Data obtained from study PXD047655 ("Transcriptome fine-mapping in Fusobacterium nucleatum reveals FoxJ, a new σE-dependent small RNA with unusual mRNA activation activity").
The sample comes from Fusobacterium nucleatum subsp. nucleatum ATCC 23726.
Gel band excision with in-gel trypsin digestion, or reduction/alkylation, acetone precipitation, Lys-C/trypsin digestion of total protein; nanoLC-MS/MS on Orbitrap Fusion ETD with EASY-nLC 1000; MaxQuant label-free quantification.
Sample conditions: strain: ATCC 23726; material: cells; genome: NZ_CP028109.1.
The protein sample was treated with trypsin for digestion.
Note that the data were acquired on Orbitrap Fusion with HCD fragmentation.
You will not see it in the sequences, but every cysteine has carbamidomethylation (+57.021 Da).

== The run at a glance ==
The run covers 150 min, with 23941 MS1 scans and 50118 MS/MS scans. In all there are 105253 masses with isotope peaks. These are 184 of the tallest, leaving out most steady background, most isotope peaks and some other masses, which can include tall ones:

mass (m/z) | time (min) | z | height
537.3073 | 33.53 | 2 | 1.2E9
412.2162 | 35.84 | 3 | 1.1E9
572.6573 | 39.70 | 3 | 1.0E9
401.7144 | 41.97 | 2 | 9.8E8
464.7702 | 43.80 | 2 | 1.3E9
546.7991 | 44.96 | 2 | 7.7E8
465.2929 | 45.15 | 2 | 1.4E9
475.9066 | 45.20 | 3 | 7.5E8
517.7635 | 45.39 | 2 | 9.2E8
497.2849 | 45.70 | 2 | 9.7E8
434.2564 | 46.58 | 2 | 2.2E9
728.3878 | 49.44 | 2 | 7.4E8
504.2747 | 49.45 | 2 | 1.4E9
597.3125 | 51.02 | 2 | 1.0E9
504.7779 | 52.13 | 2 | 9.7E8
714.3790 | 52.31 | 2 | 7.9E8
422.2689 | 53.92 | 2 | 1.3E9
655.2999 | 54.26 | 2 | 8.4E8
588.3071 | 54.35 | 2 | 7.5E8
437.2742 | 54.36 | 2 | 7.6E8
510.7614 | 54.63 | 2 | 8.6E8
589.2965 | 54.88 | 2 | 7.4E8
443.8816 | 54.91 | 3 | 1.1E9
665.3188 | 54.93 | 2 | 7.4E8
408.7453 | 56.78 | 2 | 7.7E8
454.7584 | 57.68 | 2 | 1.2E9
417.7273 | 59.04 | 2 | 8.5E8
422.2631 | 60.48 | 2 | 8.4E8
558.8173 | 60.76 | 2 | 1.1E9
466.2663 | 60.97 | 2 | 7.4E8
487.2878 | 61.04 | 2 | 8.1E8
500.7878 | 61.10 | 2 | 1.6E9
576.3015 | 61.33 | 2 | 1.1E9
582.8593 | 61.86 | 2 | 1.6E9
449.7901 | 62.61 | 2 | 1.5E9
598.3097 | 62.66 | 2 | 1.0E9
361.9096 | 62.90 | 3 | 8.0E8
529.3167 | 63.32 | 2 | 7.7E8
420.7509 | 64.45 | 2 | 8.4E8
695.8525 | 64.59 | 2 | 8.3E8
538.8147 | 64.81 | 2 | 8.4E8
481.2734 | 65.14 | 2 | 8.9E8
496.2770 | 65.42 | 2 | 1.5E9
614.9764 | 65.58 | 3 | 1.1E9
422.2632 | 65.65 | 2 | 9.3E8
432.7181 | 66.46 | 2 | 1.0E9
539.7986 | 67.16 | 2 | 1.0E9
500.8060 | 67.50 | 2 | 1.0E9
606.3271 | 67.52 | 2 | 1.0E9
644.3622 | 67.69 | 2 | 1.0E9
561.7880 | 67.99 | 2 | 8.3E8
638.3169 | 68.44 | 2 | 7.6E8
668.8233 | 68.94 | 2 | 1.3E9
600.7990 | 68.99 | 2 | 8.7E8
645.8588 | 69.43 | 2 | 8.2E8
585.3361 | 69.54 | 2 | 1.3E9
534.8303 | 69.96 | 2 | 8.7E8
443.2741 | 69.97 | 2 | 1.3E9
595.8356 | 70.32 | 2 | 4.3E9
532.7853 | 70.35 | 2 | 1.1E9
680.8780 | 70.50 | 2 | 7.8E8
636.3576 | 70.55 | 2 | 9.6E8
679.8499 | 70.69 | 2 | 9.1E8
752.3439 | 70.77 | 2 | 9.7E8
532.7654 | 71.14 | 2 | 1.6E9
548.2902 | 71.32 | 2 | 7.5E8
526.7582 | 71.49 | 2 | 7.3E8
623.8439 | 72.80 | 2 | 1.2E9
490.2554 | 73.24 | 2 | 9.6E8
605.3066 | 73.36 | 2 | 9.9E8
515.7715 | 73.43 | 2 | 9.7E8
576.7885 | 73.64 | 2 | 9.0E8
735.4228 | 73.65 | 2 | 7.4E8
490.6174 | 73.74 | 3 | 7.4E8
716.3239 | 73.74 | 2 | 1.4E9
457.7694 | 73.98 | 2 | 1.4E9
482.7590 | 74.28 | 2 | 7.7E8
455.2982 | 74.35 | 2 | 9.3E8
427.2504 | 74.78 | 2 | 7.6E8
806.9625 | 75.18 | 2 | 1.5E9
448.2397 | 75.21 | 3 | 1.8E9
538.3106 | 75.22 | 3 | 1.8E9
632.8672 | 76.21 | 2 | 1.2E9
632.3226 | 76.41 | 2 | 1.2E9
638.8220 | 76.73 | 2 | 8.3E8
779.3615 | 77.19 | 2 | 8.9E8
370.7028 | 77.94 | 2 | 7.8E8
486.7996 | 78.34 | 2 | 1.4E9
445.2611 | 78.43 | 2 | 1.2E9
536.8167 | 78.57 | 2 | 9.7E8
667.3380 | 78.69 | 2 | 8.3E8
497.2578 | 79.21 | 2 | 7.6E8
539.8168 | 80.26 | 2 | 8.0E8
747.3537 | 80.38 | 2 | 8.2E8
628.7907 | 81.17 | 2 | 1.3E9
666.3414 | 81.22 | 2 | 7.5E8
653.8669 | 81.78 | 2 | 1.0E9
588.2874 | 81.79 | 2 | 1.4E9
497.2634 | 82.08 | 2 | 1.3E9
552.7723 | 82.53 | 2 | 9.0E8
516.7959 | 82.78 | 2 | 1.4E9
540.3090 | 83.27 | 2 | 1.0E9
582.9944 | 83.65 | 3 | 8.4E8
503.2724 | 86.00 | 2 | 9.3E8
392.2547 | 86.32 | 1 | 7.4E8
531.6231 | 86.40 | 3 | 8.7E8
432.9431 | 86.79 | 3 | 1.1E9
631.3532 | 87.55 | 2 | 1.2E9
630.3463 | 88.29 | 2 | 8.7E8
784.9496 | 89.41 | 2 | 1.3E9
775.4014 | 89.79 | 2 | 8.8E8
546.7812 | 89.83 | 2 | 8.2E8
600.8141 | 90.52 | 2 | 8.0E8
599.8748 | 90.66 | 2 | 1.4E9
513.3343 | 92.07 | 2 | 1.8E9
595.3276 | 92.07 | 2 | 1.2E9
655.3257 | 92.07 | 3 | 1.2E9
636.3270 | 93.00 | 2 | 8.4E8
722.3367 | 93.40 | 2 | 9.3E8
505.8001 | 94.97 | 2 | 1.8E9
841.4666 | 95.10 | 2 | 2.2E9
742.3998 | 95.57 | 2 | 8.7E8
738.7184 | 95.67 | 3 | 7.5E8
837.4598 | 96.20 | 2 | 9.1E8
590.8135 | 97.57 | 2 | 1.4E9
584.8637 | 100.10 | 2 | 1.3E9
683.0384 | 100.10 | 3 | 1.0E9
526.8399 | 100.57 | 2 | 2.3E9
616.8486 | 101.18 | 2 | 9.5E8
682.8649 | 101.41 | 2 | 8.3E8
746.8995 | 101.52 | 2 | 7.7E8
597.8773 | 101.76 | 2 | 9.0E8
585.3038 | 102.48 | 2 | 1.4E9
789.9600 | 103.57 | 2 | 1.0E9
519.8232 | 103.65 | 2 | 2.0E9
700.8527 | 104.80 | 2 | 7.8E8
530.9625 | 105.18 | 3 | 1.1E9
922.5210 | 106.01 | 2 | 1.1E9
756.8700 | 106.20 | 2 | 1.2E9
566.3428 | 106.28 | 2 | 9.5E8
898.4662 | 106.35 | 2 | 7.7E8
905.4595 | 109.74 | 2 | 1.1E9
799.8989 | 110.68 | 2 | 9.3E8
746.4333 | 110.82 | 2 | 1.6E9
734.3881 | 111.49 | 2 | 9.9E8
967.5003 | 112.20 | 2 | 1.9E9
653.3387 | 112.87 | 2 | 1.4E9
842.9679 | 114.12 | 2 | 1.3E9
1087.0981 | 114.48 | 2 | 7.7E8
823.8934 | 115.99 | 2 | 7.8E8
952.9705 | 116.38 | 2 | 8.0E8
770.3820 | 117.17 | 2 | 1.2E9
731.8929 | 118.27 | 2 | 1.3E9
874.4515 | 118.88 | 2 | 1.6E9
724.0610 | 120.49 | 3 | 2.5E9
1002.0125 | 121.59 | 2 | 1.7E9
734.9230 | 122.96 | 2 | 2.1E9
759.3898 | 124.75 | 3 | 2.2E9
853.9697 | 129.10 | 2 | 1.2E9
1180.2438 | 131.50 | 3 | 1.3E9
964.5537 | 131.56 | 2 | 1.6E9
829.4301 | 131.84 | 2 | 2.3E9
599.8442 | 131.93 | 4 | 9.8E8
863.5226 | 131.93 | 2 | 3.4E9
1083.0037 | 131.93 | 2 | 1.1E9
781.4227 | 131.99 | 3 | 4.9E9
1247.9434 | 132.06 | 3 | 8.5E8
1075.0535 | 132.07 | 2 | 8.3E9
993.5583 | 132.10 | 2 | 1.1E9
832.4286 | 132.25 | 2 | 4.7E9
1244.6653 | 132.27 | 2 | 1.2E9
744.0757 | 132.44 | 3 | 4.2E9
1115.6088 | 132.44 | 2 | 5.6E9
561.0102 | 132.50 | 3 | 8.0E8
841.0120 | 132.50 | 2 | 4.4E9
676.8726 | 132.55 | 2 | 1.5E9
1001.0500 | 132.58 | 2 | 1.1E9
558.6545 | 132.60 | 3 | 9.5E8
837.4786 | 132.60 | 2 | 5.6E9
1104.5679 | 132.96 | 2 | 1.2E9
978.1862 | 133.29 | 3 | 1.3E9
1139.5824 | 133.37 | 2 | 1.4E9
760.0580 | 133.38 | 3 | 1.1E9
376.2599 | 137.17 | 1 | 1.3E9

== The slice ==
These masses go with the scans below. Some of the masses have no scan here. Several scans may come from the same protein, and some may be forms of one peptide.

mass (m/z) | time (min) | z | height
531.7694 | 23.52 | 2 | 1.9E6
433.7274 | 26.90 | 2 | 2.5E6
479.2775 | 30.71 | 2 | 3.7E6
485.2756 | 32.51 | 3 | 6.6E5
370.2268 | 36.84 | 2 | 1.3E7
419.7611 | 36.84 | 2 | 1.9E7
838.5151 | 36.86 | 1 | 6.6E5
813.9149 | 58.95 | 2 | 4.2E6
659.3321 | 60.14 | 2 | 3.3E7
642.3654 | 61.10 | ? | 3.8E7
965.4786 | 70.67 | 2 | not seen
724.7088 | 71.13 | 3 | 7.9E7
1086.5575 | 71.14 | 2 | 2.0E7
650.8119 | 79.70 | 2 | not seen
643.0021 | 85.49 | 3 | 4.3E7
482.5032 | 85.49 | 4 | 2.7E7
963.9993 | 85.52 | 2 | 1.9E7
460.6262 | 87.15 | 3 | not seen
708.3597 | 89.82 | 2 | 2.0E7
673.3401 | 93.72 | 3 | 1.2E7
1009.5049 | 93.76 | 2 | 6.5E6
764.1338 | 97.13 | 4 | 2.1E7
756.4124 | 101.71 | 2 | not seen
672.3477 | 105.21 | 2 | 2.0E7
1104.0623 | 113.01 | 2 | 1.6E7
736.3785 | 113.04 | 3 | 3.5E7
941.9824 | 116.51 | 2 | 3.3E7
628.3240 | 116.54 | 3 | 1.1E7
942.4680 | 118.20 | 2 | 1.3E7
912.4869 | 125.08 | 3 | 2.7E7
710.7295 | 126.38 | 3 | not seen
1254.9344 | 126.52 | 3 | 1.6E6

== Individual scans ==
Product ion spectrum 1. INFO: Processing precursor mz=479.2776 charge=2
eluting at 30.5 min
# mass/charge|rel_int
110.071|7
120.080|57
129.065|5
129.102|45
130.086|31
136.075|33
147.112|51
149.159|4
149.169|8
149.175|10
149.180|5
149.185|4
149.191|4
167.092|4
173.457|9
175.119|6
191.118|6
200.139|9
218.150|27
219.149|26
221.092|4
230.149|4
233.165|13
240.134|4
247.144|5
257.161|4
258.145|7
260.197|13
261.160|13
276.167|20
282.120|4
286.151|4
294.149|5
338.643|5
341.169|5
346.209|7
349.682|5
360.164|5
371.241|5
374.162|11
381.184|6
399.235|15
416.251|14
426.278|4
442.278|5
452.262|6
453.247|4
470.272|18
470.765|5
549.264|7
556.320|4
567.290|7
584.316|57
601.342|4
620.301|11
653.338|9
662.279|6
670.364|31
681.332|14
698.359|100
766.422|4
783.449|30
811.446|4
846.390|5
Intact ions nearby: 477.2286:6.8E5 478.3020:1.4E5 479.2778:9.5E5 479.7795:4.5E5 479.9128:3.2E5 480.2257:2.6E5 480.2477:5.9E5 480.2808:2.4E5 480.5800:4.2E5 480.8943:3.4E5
Ions assigned: y1+ (147.112), y2+ (260.197), b2+ (286.151), b3+ (399.235), b4+ (470.272), b5+ (584.316), b6+ (698.359), b6++ (349.682), b7+ (811.446), y1-H2O+ (129.102), y1-NH3+ (130.086), b4-H2O+ (452.262), b4-NH3+ (453.247), b5-NH3+ (567.290), b6-NH3+ (681.332), b6-NH3++ (341.169), a3+ (371.241), a4+ (442.278), a5+ (556.320), a6+ (670.364), a7+ (783.449), prec-NH3++ (470.765)
Suggested sequence: RELANNIK 99%

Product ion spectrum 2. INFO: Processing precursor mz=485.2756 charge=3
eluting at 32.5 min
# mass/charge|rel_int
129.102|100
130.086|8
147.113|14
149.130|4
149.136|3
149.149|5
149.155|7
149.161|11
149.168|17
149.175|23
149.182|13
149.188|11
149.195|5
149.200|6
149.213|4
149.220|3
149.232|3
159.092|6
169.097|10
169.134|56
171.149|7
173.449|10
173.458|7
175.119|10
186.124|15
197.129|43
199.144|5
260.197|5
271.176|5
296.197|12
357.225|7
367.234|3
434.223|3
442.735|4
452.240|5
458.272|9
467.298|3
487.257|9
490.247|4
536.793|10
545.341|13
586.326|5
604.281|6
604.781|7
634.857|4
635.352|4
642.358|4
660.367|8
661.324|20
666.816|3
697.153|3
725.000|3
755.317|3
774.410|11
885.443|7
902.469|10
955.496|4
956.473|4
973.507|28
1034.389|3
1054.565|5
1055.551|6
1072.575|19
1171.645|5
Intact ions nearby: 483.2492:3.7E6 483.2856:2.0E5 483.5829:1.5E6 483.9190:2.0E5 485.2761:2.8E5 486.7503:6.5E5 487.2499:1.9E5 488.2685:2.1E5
Ions assigned: y1+ (147.113), y2+ (260.197), y4+ (545.341), y5+ (660.367), y6+ (774.410), y7+ (902.469), y8+ (973.507), y8++ (487.257), y9+ (1072.575), y9++ (536.793), y10+ (1171.645), y10++ (586.326), y11++ (634.857), b2+ (186.124), y1-H2O+ (129.102), y1-NH3+ (130.086), y5-H2O+ (642.358), y7-NH3+ (885.443), y7-H2O++ (442.735), y8-H2O+ (955.496), y8-NH3+ (956.473), y9-H2O+ (1054.565), y9-NH3+ (1055.551), b2-NH3+ (169.097), internal PVV (296.197), internal PVVA (367.234)
Suggested sequence: GKPVVAQNN(+0.98)RELK 98%

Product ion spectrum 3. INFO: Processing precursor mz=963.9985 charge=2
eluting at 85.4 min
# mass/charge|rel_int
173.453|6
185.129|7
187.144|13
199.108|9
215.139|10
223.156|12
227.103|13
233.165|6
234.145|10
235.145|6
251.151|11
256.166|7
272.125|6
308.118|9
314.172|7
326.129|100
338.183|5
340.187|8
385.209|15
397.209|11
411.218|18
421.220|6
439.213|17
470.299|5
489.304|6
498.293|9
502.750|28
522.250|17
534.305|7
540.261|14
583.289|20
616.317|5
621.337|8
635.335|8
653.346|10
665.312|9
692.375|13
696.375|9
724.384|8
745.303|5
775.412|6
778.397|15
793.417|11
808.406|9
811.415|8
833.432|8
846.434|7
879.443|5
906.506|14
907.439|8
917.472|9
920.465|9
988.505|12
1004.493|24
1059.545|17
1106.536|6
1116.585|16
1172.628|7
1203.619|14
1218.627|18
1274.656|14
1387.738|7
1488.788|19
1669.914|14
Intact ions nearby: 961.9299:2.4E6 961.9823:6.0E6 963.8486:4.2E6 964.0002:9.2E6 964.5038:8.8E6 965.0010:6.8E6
Ions assigned: y2+ (234.145), y3+ (397.209), y4+ (583.289), y5+ (696.375), y6+ (833.432), y7+ (920.465), y9+ (1116.585), y10+ (1203.619), y11+ (1274.656), y12+ (1387.738), y13+ (1488.788), b3+ (326.129), b4+ (439.213), b5+ (540.261), b6+ (653.346), b7+ (724.384), b8+ (811.415), b12++ (616.317), b3-H2O+ (308.118), b5-H2O+ (522.250), b6-H2O+ (635.335), a4+ (411.218), internal LA (185.129), internal IT-CO (187.144), internal IT (215.139), internal HI-CO (223.156), internal HI (251.151), internal SHI (338.183), internal PVSH (421.220), internal PVSHI (534.305)
Suggested sequence: MGHITLASPVSHIWYSK 99%

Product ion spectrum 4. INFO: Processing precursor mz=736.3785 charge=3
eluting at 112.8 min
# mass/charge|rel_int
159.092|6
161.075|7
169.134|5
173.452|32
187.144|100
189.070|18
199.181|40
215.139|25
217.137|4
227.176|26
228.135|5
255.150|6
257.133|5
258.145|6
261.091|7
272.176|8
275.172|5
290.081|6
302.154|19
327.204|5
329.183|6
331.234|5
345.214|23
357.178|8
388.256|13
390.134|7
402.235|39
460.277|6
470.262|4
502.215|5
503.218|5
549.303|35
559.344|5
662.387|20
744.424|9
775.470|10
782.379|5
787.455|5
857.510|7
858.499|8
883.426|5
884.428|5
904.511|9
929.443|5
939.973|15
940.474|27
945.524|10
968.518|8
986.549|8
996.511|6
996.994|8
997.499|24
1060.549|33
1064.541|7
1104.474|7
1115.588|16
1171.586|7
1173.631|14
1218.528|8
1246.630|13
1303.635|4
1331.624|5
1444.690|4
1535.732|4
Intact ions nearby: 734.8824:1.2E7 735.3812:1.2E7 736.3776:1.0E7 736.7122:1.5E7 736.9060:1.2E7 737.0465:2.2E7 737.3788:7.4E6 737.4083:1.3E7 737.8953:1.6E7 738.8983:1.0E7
Ions assigned: y3+ (345.214), y4+ (402.235), y5+ (549.303), y6+ (662.387), y7+ (775.470), y8+ (904.511), y9+ (1064.541), y16++ (939.973), y17++ (996.994), b2+ (215.139), b3+ (329.183), b8+ (883.426), b9+ (996.511), y3-H2O+ (327.204), a2+ (187.144), a9+ (968.518), b8+ M+1 (884.428), y16++ M+1 (940.474)
Suggested sequence: TLNPERDGLFCEIIFGPTK 99%

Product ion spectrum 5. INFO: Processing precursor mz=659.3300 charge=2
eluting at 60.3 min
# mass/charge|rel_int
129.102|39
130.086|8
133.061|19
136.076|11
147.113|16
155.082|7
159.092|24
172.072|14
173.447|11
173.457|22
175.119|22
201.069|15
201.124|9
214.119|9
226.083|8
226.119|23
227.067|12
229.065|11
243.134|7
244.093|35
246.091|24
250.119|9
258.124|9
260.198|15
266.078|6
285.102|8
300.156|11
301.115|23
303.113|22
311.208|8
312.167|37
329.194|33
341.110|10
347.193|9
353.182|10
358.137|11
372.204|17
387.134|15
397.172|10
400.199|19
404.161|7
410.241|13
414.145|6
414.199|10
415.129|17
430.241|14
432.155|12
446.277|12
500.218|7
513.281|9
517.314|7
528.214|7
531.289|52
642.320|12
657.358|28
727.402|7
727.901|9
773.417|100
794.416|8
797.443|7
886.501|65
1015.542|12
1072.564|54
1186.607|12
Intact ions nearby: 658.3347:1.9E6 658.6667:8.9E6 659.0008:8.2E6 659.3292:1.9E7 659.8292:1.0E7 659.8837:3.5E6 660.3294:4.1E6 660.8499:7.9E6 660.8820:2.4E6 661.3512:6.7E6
Ions assigned: y1+ (175.119), y3+ (329.194), y4+ (430.241), y5+ (531.289), y7+ (773.417), y8+ (886.501), y9+ (1015.542), y10+ (1072.564), y11+ (1186.607), b2+ (246.091), b3+ (303.113), b4+ (432.155), y3-NH3+ (312.167), y5-H2O+ (513.281), y6-H2O+ (642.320), b2-NH3+ (229.065), b3-H2O+ (285.102), b4-H2O+ (414.145), b4-NH3+ (415.129), b5-NH3+ (528.214), a4+ (404.161), internal PG (155.082), internal NG (172.072), internal EL (243.134), internal GEL (300.156), internal NGE (301.115), internal NGEL (414.199)
Suggested sequence: MNGELIETTPGR 99%
Likely interfering peptide: DQNYPGAIAIHHPNVAEK, 3+, precursor 658.67. Ions: y1+ (147.113), b2+ (244.093), y3+ (347.193), b3+ (358.137), y6+ (657.358), y7+ (794.416)

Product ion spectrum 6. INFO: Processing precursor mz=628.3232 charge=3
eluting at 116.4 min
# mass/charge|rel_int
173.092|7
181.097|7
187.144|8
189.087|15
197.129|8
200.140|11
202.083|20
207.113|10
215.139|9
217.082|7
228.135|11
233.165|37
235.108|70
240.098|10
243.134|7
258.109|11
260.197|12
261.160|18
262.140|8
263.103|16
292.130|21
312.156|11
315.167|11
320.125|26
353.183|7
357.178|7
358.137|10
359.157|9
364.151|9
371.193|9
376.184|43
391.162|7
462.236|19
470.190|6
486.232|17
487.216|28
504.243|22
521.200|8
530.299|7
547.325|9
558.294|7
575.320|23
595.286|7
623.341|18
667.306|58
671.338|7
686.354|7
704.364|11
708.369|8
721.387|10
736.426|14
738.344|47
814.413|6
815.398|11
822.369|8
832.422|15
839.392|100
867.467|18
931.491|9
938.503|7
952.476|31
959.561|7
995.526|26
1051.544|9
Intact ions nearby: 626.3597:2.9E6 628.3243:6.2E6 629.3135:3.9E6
Ions assigned: y2+ (262.140), y3+ (376.184), y4+ (504.243), y5+ (667.306), y6+ (738.344), y7+ (839.392), y8+ (952.476), y9+ (1051.544), b2+ (261.160), b4+ (462.236), b5+ (575.320), b6+ (704.364), b7+ (832.422), b8+ (931.491), y3-NH3+ (359.157), y4-H2O+ (486.232), y4-NH3+ (487.216), y7-NH3+ (822.369), b5-NH3+ (558.294), b6-H2O+ (686.354), b7-H2O+ (814.413), b7-NH3+ (815.398), a2+ (233.165), a5+ (547.325), internal TA (173.092), internal IT-CO (187.144), internal IT-H2O (197.129), internal NI-CO (200.140), internal SN (202.083), internal FS-CO (207.113), internal IT (215.139), internal NI (228.135), internal FS (235.108), internal EQ-H2O (240.098), internal IE (243.134), internal EQ (258.109), internal YQ (292.130), internal SNI (315.167), internal IEQ-H2O (353.183), internal NIE (357.178), internal QND (358.137), internal IEQ (371.193), internal YQND (521.200)
Suggested sequence: LFSNIEQVITAYQNDK 50% / IFSNIEQVITAYQNDK 50%
Likely interfering peptide: DFGAMISFELK, 2+, precursor 629.31. Ions: y2+ (260.197), b2+ (263.103), b3+ (320.125), b4+ (391.162), y5+ (623.341), y6+ (736.426), y7+ (867.467), y8+ (938.503), y9+ (995.526)

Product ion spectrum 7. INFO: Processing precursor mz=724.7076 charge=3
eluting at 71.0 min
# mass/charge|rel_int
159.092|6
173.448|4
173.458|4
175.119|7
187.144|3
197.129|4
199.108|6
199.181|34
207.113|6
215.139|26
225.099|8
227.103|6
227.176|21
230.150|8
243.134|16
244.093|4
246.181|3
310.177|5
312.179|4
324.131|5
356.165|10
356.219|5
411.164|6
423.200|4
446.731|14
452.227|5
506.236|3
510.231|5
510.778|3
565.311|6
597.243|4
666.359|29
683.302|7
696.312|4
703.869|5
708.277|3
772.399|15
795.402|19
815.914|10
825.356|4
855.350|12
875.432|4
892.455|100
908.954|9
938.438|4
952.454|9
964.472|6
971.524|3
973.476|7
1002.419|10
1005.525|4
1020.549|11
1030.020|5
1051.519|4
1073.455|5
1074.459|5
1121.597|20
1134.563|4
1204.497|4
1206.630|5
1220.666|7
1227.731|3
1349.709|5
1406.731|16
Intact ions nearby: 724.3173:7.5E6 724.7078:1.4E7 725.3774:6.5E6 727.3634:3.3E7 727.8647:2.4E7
Ions assigned: y1+ (175.119), y3+ (452.227), y4+ (565.311), y5+ (666.359), y6+ (795.402), y7+ (892.455), y7++ (446.731), y8+ (1020.549), y8++ (510.778), y9+ (1121.597), y10+ (1220.666), y11+ (1349.709), y12+ (1406.731), y12++ (703.869), y13++ (772.399), y14++ (815.914), y15++ (908.954), y16++ (973.476), y17++ (1030.020), b2+ (227.176), b3+ (356.219), b8+ (952.454), b9+ (1051.519), y7-NH3+ (875.432), y16-H2O++ (964.472), b10-H2O+ (1134.563), a2+ (199.181), internal TI-CO (187.144), internal TI-H2O (197.129), internal PE-CO (199.108), internal TI (215.139), internal SH (225.099), internal PE (227.103), internal TK (230.150), internal LE (243.134), internal HGE (324.131), internal SHGE (411.164), internal HGEV (423.200), W immonium (159.092)
Suggested sequence: ILEWSHGEVTKPETINYR 99%

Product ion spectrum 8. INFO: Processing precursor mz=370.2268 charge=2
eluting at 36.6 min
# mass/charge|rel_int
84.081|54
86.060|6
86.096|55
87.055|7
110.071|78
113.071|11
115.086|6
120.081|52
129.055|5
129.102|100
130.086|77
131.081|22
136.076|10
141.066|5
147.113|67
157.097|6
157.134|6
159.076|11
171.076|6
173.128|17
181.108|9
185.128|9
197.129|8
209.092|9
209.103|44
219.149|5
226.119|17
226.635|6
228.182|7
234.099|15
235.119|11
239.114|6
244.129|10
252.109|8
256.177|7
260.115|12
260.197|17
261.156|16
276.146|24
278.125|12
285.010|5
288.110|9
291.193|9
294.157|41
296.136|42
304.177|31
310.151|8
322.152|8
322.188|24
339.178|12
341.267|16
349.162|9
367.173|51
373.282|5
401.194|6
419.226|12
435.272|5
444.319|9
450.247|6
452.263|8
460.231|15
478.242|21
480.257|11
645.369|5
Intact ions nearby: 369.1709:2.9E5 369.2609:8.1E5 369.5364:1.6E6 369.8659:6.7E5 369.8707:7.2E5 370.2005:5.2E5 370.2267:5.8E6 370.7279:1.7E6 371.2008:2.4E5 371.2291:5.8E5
Ions assigned: y1+ (147.113), y2+ (260.197), y3+ (373.282), y4+ (444.319), y5++ (291.193), b2+ (159.076), b3+ (296.136), b4+ (367.173), b5+ (480.257), y1-H2O+ (129.102), y1-NH3+ (130.086), b2-H2O+ (141.066), b3-H2O+ (278.125), b4-H2O+ (349.162), a2+ (131.081), a4+ (339.178), a5+ (452.263), internal THA (310.151), internal HAL (322.188), internal HALI (435.272), K-NH3 immonium (84.081), L/I immonium (86.096), H immonium (110.071)
Suggested sequence: GTHALIK 95%

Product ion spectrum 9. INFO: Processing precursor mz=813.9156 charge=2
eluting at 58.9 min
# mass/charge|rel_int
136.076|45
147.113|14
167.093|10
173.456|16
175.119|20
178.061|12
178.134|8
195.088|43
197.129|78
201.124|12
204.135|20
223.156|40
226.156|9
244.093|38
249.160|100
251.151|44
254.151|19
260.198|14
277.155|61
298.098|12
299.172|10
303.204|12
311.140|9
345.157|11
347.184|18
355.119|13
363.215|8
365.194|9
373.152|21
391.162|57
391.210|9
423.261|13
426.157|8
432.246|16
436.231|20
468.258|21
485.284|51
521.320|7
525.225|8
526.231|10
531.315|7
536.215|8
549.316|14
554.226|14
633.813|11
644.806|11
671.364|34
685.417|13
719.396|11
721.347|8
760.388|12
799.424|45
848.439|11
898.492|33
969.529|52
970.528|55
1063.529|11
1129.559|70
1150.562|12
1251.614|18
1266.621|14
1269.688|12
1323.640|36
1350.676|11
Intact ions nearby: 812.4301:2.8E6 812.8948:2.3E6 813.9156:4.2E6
Ions assigned: y1+ (147.113), y2+ (204.135), y3+ (303.204), y4+ (432.246), y5+ (531.315), y7+ (719.396), y8+ (848.439), y10+ (1063.529), y11+ (1150.562), y12+ (1251.614), y13+ (1350.676), b2+ (277.155), a2+ (249.160), Y immonium (136.076)
Suggested sequence: YIVTSSQESTVEVGK 99%

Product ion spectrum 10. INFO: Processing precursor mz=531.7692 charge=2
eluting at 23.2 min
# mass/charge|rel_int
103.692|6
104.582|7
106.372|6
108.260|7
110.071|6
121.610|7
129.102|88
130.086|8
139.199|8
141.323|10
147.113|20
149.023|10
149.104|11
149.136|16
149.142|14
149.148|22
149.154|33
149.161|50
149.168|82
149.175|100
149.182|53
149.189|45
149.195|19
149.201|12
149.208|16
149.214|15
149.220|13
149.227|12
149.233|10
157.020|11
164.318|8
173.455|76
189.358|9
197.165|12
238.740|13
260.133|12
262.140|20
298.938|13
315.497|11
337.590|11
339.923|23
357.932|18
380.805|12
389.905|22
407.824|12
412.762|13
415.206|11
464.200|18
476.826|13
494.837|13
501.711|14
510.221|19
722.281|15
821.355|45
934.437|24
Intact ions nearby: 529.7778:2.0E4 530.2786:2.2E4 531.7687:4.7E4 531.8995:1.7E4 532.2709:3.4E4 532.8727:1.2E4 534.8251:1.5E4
Ions assigned: y1+ (147.113), y2+ (262.140), y4+ (464.200), y6+ (722.281), y7+ (821.355), y8+ (934.437), y1-H2O+ (129.102), y1-NH3+ (130.086)
Suggested sequence: KLVEESDDK 90%

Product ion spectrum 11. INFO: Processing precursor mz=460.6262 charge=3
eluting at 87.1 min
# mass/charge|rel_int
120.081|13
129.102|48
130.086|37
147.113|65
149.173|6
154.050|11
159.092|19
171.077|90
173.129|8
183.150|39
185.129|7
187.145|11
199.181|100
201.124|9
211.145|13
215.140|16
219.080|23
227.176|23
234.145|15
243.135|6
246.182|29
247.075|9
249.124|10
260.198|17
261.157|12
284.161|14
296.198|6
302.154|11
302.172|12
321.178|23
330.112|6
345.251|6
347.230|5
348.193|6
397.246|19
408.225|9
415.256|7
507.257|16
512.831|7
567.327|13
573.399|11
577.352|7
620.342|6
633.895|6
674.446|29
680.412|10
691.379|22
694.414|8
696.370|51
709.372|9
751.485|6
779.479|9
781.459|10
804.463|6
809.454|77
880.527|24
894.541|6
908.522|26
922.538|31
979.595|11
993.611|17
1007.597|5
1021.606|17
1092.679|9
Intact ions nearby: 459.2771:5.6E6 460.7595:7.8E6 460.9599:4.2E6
Ions assigned: y1+ (147.113), y2+ (246.182), y3+ (345.251), y3++ (173.129), y9++ (512.831), y10++ (577.352), y11++ (633.895), b2+ (227.176), b8+ (922.538), y1-H2O+ (129.102), y1-NH3+ (130.086), y8-NH3+ (894.541), a2+ (199.181)
Suggested sequence: LLEIRAPEIVVK 99%

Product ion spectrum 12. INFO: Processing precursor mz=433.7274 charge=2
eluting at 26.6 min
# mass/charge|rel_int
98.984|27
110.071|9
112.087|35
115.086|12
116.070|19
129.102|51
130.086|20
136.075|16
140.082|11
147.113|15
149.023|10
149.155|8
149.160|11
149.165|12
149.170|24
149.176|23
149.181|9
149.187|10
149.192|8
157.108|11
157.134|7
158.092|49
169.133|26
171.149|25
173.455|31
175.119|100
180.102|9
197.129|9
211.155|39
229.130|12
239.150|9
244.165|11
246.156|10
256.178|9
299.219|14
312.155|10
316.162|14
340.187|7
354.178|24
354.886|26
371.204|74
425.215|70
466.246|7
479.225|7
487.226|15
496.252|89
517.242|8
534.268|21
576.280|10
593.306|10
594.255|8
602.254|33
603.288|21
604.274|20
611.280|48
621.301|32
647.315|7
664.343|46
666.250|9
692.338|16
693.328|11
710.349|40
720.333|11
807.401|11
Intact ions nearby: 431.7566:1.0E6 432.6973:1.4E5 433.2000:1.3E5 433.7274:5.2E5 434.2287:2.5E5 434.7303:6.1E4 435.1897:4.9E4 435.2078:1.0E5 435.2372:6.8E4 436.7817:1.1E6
Ions assigned: y1+ (175.119), y2+ (246.156), y4+ (496.252), y5+ (611.280), y6+ (710.349), b2+ (256.178), b3+ (371.204), b4+ (534.268), b5+ (621.301), b6+ (692.338), y1-H2O+ (157.108), y1-NH3+ (158.092), y2-NH3+ (229.130), y3-NH3+ (316.162), y4-NH3+ (479.225), y5-NH3+ (594.255), y6-NH3+ (693.328), b2-NH3+ (239.150), b3-NH3+ (354.178), b4-NH3+ (517.242), b5-H2O+ (603.288), b5-NH3+ (604.274), a5+ (593.306), a6+ (664.343), prec-NH3++ (425.215), R-NH3 immonium (112.087), Y immonium (136.075)
Suggested sequence: RVDYSAR 99%

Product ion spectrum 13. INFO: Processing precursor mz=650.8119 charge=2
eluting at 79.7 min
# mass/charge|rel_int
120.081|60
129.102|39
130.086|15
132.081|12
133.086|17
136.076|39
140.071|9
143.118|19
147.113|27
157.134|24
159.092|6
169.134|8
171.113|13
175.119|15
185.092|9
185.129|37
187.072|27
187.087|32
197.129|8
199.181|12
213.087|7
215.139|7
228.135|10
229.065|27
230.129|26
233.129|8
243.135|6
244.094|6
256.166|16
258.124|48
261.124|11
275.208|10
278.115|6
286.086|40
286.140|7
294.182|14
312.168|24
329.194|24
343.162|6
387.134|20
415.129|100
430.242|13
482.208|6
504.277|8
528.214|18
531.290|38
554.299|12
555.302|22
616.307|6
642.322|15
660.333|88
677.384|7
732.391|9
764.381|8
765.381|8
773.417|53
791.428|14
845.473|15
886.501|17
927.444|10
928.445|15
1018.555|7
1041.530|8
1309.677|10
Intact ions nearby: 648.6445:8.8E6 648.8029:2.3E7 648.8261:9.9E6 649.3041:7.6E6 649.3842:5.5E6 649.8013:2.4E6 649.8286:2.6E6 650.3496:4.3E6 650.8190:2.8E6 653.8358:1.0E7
Relative to scan 5, this peptide measures about 17.04 Da lighter. The peaks in common include that scan's y1+, y3+, y4+, y5+, y7+ and y8+. Shifted by that mass: scan 5's b4+ to 415.129.
Ions assigned: y1+ (175.119), y3+ (329.194), y4+ (430.242), y5+ (531.290), y6+ (660.333), y7+ (773.417), y8+ (886.501), b2+ (229.065), b3+ (286.086), b4+ (415.129), b5+ (528.214), y3-NH3+ (312.168), y6-H2O+ (642.322), a4+ (387.134)
Suggested sequence: MN(-17.03)GELIETTPGR 70% / none of these 30%

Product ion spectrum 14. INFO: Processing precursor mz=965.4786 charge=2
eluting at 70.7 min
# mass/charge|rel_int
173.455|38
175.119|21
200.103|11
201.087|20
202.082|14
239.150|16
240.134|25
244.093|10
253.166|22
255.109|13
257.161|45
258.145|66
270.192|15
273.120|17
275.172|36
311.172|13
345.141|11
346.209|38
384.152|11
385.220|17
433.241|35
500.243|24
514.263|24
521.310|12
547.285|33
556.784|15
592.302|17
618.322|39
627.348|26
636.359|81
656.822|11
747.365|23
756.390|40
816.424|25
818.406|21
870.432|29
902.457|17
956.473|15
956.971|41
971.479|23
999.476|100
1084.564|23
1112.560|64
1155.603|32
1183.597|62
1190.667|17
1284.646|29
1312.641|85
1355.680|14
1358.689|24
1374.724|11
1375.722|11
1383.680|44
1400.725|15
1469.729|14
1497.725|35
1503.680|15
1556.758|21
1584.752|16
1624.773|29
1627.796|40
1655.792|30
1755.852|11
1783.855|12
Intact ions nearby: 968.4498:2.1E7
Ions assigned: y2+ (275.172), y3+ (346.209), y4+ (433.241), y5+ (547.285), y6+ (618.322), y7+ (747.365), y8+ (818.406), b2+ (270.192), b3+ (385.220), b4+ (514.263), b5+ (627.348), b6+ (756.390), b7+ (870.432), b8+ (999.476), b8++ (500.243), b9+ (1112.560), b9++ (556.784), b10+ (1183.597), b10++ (592.302), b11+ (1312.641), b11++ (656.822), b12+ (1383.680), b13+ (1497.725), b14+ (1584.752), b15+ (1655.792), b16+ (1783.855), y2-H2O+ (257.161), y2-NH3+ (258.145), b2-NH3+ (253.166), a8+ (971.479), a9+ (1084.564), a10+ (1155.603), a11+ (1284.646), a12+ (1355.680), a13+ (1469.729), a14+ (1556.758), a15+ (1627.796), a16+ (1755.852), prec-H2O++ (956.473), prec-NH3++ (956.971), internal AQ (200.103), internal AE (201.087), internal NS (202.082), internal EN (244.093), internal ANS-H2O (255.109), internal ANS (273.120)
Suggested sequence: LRDELENELAEANSAQK 99%

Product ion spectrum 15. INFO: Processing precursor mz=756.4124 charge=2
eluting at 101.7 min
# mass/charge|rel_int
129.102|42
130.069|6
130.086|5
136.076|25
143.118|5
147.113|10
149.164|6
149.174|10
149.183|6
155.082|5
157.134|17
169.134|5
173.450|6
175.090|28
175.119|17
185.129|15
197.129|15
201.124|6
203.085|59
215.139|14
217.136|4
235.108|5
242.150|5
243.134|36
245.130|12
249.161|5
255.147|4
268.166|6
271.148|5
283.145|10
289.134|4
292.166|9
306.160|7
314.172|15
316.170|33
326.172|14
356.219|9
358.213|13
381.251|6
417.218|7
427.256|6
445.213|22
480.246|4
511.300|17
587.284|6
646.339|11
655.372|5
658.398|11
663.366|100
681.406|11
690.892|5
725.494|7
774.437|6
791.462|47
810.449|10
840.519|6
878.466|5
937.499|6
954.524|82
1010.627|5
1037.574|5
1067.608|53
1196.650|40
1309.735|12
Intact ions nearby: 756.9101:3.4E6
Ions assigned: y1+ (175.119), y2+ (306.160), y5+ (663.366), y6+ (791.462), y7+ (954.524), y8+ (1067.608), y9+ (1196.650), y10+ (1309.735), y10++ (655.372), y11++ (690.892), b2+ (203.085), b3+ (316.170), b4+ (445.213), y2-NH3+ (289.134), y5-NH3+ (646.339), y6-NH3+ (774.437), y7-NH3+ (937.499), a2+ (175.090), a4+ (417.218), internal AL-CO (157.134), internal AL (185.129), internal LE-CO (215.139), internal PF-CO (217.136), internal LE (243.134), internal PF (245.130), internal YK (292.166), internal ALE (314.172), internal LEL (356.219), internal PFI (358.213), internal ALEL (427.256), Y immonium (136.076)
Suggested sequence: MALELYKPFIMR 99%

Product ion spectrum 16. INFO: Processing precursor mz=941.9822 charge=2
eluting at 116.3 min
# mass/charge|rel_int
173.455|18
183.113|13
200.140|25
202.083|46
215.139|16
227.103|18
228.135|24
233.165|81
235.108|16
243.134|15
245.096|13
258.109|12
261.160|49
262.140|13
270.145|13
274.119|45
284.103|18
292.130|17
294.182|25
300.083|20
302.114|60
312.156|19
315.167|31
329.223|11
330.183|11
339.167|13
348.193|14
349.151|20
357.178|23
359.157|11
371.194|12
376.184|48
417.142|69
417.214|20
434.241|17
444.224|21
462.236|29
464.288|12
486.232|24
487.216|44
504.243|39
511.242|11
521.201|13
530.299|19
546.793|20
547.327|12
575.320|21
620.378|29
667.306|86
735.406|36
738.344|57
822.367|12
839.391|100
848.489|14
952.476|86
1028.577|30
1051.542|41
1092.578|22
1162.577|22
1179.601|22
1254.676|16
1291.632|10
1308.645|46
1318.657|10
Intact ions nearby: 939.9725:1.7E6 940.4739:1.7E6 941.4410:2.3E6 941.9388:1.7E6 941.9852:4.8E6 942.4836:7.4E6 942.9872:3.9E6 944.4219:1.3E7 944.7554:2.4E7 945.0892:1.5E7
Ions assigned: y2+ (262.140), y3+ (376.184), y4+ (504.243), y5+ (667.306), y6+ (738.344), y7+ (839.391), y8+ (952.476), y9+ (1051.542), y10+ (1179.601), y11+ (1308.645), b2+ (261.160), b3+ (348.193), b4+ (462.236), b5+ (575.320), y3-NH3+ (359.157), y4-H2O+ (486.232), y4-NH3+ (487.216), y7-NH3+ (822.367), y10-NH3+ (1162.577), b3-H2O+ (330.183), b4-H2O+ (444.224), a2+ (233.165), a4+ (434.241), a5+ (547.327), internal NI-CO (200.140), internal SN (202.083), internal IT (215.139), internal NI (228.135), internal FS (235.108), internal IE (243.134), internal EQ (258.109), internal YQ (292.130), internal SNI (315.167), internal NIE-H2O (339.167), internal FSN (349.151), internal NIE (357.178), internal IEQ (371.194), internal YQND (521.201)
Suggested sequence: LFSNIEQVITAYQNDK 50% / IFSNIEQVITAYQNDK 50%

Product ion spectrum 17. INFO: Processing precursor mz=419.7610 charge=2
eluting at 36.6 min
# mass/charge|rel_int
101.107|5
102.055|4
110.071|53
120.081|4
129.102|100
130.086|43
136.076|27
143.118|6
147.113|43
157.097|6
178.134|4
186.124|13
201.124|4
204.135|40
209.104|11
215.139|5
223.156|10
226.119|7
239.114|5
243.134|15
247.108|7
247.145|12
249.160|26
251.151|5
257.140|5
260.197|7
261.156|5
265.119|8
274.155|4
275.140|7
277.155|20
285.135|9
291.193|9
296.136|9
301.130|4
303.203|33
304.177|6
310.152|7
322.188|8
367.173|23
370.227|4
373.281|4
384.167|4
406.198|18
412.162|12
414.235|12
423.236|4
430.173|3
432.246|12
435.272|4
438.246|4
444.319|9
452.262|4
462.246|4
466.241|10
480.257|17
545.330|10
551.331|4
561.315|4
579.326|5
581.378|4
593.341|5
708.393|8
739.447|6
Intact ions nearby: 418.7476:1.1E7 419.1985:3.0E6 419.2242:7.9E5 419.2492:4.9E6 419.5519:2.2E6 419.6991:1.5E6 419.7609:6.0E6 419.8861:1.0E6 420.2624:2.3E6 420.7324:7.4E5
Against scan 8, this peptide measures about 99.07 Da heavier. The two peak together, so the shorter may have broken off the longer in the ion source. Recurring here: that scan's y1+, y2+, y3+, y4+ and y5++. Shifted by that mass: that scan's b4+ to 466.241 (b5+ here), b5+ to 579.326 (b6+ here).
Ions assigned: y1+ (147.113), y2+ (260.197), y3+ (373.281), y4+ (444.319), y5+ (581.378), y5++ (291.193), y7+ (739.447), y7++ (370.227), b2+ (157.097), b5+ (466.241), b6+ (579.326), y1-NH3+ (130.086), b6-H2O+ (561.315), a2+ (129.102), a5+ (438.246), a6+ (551.331), internal GTH (296.136), internal THA (310.152), internal HAL (322.188), internal GTHA (367.173), internal THAL (423.236), internal HALI (435.272), K immonium (101.107), H immonium (110.071)
Suggested sequence: VGTHALIK 99%
Likely interfering peptide: KYIEVGK, 2+, precursor 418.75. Ions: y2+ (204.135), y3+ (303.203), y4+ (432.246), y5+ (545.330), y6+ (708.393)

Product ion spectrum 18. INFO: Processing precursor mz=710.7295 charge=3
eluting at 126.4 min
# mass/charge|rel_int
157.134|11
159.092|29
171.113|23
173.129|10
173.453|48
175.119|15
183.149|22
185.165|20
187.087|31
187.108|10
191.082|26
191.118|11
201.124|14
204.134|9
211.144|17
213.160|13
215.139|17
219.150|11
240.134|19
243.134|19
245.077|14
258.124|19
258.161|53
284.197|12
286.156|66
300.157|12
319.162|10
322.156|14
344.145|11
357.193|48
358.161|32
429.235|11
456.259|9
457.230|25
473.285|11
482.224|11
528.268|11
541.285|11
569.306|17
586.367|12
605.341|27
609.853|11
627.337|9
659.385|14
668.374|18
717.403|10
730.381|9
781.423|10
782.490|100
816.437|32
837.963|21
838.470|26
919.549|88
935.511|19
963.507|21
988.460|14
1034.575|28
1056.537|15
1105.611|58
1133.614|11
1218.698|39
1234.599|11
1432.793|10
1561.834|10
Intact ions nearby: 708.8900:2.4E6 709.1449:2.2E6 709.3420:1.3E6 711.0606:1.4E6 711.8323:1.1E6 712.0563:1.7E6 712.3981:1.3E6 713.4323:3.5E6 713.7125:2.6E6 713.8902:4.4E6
Ions assigned: y4+ (473.285), y5+ (586.367), y7+ (782.490), y8+ (919.549), y9+ (1034.575), y10+ (1105.611), y11+ (1218.698), y11++ (609.853), y12++ (659.385), y13+ (1432.793), y14+ (1561.834), y14++ (781.423), y15++ (837.963), b2+ (286.156), b3+ (357.193), b4+ (456.259), a2+ (258.161), internal AV (171.113), internal VI-CO (185.165), internal VI (213.160), internal IE-CO (215.139), internal IE (243.134), internal ED (245.077), internal WA (258.124), internal AVI (284.197), internal IAD (300.157), internal EDV (344.145), internal IED (358.161), internal VIED (457.230), W immonium (159.092), y15++ M+1 (838.470)
Suggested sequence: VWAVIEDVIADHPVLLNRA 99%

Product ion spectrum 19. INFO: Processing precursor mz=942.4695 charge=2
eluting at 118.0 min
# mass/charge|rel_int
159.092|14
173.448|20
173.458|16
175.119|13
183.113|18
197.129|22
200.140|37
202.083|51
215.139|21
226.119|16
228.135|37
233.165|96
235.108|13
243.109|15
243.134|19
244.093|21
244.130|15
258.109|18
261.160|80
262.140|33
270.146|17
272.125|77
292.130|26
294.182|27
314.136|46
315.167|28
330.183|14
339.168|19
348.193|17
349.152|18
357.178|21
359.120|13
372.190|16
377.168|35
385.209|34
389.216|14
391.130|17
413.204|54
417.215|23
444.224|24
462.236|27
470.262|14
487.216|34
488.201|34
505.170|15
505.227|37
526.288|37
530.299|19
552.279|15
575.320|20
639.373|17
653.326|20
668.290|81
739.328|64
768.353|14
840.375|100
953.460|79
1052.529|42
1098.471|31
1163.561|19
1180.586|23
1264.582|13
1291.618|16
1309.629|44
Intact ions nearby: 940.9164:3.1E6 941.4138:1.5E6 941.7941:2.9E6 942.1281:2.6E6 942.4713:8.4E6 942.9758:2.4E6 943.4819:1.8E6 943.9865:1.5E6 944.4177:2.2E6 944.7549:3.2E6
Ions assigned: y2+ (262.140), y3+ (377.168), y4+ (505.227), y5+ (668.290), y6+ (739.328), y7+ (840.375), y8+ (953.460), y9+ (1052.529), y10+ (1180.586), y11+ (1309.629), b2+ (261.160), b3+ (348.193), b4+ (462.236), b5+ (575.320), y2-H2O+ (244.130), y4-H2O+ (487.216), y4-NH3+ (488.201), y10-NH3+ (1163.561), y11-H2O+ (1291.618), b3-H2O+ (330.183), b4-H2O+ (444.224), a2+ (233.165), internal IT-H2O (197.129), internal NI-CO (200.140), internal SN (202.083), internal IT (215.139), internal NI (228.135), internal FS (235.108), internal IE (243.134), internal QN(+0.98) (244.093), internal EQ (258.109), internal YQ (292.130), internal SNI (315.167), internal NIE-H2O (339.168), internal FSN (349.152), internal NIE (357.178), internal QN(+0.98)D (359.120), internal IEQV (470.262)
Suggested sequence: LFSNIEQVITAYQN(+0.98)DK 50% / IFSNIEQVITAYQN(+0.98)DK 50%

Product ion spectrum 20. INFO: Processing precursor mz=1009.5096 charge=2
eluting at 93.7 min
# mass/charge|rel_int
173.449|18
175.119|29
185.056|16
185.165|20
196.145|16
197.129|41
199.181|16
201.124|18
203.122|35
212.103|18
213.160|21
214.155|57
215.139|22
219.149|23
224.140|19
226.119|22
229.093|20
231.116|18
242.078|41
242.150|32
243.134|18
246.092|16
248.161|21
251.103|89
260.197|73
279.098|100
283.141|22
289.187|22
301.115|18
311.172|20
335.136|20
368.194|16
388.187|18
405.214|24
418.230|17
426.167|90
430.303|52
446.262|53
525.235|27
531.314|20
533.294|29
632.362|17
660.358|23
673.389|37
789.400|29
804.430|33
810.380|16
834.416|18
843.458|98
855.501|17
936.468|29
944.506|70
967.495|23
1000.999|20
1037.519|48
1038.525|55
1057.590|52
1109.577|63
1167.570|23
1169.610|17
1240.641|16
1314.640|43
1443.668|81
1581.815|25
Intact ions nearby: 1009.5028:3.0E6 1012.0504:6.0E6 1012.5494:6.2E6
Ions assigned: y2+ (260.197), y4+ (430.303), y7+ (673.389), y8+ (804.430), y9+ (967.495), y10+ (1038.525), y11+ (1167.570), y12+ (1314.640), b2+ (242.150), b3+ (405.214), b2-H2O+ (224.140), b3-NH3+ (388.187), b7-NH3+ (834.416), a2+ (214.155), prec-NH3++ (1000.999), internal GADG (301.115), internal YGN (335.136)
Suggested sequence: QLYGNKFEAYMGADGILK 99%

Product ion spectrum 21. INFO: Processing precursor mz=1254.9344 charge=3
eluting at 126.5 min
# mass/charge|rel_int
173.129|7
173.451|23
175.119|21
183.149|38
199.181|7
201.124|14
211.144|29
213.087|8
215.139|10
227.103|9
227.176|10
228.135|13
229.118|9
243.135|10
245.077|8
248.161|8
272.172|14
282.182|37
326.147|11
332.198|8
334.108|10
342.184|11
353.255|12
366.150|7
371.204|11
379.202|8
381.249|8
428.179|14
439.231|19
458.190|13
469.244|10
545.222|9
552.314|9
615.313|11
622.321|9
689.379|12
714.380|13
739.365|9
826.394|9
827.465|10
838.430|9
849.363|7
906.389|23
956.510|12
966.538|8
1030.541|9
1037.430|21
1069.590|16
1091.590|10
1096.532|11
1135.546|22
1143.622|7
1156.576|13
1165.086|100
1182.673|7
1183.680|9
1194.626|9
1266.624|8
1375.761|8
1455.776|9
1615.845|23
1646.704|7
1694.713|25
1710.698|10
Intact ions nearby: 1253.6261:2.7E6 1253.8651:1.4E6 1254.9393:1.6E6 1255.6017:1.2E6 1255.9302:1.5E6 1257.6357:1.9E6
Ions assigned: y2+ (248.161), y3+ (379.202), y6+ (849.363), y7+ (906.389), y8+ (1037.430), y14+ (1694.713), b2+ (227.176), b6+ (689.379), b9+ (1030.541), b10+ (1143.622), b9-CH4SO+ (966.538), a2+ (199.181)
Suggested sequence: LLM(+15.99)FAPNNIISPSSGEPIAVPSQDMVMGCFYMTK as its M+1 isotope 90%

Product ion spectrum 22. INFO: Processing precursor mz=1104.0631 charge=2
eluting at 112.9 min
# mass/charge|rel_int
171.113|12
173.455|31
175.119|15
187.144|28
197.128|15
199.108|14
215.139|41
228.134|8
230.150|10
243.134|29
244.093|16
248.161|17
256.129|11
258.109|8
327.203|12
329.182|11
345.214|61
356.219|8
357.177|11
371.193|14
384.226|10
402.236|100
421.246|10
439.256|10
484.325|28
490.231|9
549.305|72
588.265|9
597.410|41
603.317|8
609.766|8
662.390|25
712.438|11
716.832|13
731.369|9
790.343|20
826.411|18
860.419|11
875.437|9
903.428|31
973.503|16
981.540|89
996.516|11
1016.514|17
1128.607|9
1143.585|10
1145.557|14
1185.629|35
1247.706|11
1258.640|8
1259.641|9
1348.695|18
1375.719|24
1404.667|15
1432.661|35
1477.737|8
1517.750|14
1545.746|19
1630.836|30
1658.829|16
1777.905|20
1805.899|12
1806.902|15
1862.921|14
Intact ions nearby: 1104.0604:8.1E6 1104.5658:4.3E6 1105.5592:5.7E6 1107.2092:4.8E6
The same neutral mass as scan 4, in a different charge state and at about the same time. The peaks in common include that scan's b2+, b3+, b9+, y3+, y4+, y5+ and y6+.
Ions assigned: y2+ (248.161), y3+ (345.214), y4+ (402.236), y5+ (549.305), y6+ (662.390), b2+ (215.139), b3+ (329.182), b7+ (826.411), b9+ (996.516), b10+ (1143.585), b12+ (1432.661), b12++ (716.832), b13+ (1545.746), b14+ (1658.829), b15+ (1805.899), b16+ (1862.921), y2-H2O+ (230.150), y3-H2O+ (327.203), y4-H2O+ (384.226), b2-H2O+ (197.128), a2+ (187.144), a12+ (1404.667), a13+ (1517.750), a14+ (1630.836), a15+ (1777.905), internal GL (171.113), internal PT (199.108), internal LN (228.134), internal EI (243.134), internal GPT (256.129), internal EII (356.219), b15+ M+1 (1806.902)
Suggested sequence: TLNPERDGLFCEIIFGPTK 99%

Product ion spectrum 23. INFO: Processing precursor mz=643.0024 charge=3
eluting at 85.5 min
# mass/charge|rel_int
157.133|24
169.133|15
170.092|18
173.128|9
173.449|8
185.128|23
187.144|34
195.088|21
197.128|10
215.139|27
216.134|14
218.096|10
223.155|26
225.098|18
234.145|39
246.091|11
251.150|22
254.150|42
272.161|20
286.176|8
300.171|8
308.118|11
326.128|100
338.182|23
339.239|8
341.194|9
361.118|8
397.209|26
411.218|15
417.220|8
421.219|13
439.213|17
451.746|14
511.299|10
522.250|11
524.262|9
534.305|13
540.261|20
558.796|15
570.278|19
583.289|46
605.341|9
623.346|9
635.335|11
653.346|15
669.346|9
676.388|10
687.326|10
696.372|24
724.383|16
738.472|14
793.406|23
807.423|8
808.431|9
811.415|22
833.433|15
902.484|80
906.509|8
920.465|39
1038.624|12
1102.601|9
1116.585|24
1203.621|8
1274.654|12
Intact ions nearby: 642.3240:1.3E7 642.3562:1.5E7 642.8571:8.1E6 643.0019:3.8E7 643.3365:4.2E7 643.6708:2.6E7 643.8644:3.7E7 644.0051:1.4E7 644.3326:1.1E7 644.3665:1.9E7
The same neutral mass as scan 3, in a different charge state and at about the same time. Shared peaks include scan 3's y3+, y4+, y5+, y6+, y7+, y9+, y10+ and y11+.
Ions assigned: y2+ (234.145), y3+ (397.209), y4+ (583.289), y5+ (696.372), y6+ (833.433), y6++ (417.220), y7+ (920.465), y9+ (1116.585), y9++ (558.796), y10+ (1203.621), y11+ (1274.654), b3+ (326.128), b4+ (439.213), b5+ (540.261), b6+ (653.346), b7+ (724.383), b8+ (811.415), y2-H2O+ (216.134), b3-H2O+ (308.118), b5-H2O+ (522.250), b6-H2O+ (635.335), b8-H2O+ (793.406), a4+ (411.218), internal LA-CO (157.133), internal PV-CO (169.133), internal LA (185.128), internal IT-CO (187.144), internal GH (195.088), internal PV (197.128), internal IT (215.139), internal HI-CO (223.155), internal SH (225.098), internal HI (251.150), internal LAS-H2O (254.150), internal LAS (272.161), internal TLA (286.176), internal IW (300.171), internal SHI (338.182), internal PVSH (421.219), internal SHIW (524.262), internal PVSHI (534.305)
Suggested sequence: MGHITLASPVSHIWYSK 99%

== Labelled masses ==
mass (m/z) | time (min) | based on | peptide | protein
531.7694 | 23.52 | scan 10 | KLVEESDDK | rpoC
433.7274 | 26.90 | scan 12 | RVDYSAR | rpoC
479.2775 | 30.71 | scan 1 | RELANNIK | rpoC
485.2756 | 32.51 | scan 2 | GKPVVAQNN(+0.98)RELK | rpoC
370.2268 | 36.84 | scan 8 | GTHALIK | rpoC
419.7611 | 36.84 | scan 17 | VGTHALIK | rpoC
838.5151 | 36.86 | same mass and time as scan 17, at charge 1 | VGTHALIK | rpoC
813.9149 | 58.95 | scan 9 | YIVTSSQESTVEVGK | rpoC
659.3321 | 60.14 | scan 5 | MNGELIETTPGR | rpoC
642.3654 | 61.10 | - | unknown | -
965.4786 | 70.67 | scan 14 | LRDELENELAEANSAQK | rpoC
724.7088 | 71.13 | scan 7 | ILEWSHGEVTKPETINYR | rpoC
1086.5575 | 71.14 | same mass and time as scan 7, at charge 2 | ILEWSHGEVTKPETINYR | rpoC
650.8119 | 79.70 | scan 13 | MN(-17.03)GELIETTPGR (uncertain) | rpoC, if the peptide is right
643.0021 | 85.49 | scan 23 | MGHITLASPVSHIWYSK | rpoC
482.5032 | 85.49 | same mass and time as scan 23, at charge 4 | MGHITLASPVSHIWYSK | rpoC
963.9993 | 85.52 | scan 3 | MGHITLASPVSHIWYSK | rpoC
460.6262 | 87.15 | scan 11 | LLEIRAPEIVVK | rpoC
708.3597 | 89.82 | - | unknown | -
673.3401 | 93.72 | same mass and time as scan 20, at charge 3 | QLYGNKFEAYMGADGILK | rpoC
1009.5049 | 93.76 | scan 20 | QLYGNKFEAYMGADGILK | rpoC
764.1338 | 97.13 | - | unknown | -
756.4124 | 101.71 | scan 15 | MALELYKPFIMR | rpoC
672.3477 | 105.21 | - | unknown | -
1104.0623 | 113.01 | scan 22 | TLNPERDGLFCEIIFGPTK | rpoC
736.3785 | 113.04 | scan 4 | TLNPERDGLFCEIIFGPTK | rpoC
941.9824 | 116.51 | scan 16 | LFSNIEQVITAYQNDK (I or L uncertain) | rpoC
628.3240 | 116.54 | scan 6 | LFSNIEQVITAYQNDK (I or L uncertain) | rpoC
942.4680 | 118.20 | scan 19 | LFSNIEQVITAYQN(+0.98)DK (I or L uncertain) | rpoC
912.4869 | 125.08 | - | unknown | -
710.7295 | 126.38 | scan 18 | VWAVIEDVIADHPVLLNRA | rpoC
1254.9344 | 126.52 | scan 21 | LLM(+15.99)FAPNNIISPSSGEPIAVPSQDMVMGCFYMTK as its M+1 isotope | rpoC

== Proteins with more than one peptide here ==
- Scans 1, 2, 3, 4, 5, 6, 7, 8, 9, 10, 11, 12, 14, 15, 16, 17, 18, 19, 20, 21, 22 and 23: 18 peptides of DNA-directed RNA polymerase subunit beta' (rpoC, Q8RHI7). These scans cover residues 19-55, 91-107, 133-147, 159-176, 186-202, 271-282, 302-314, 335-341, 361-372, 377-384, 388-415, 471-504, 515-538 and 541-552 of its 1319 residues. Scan 13 may belong here too.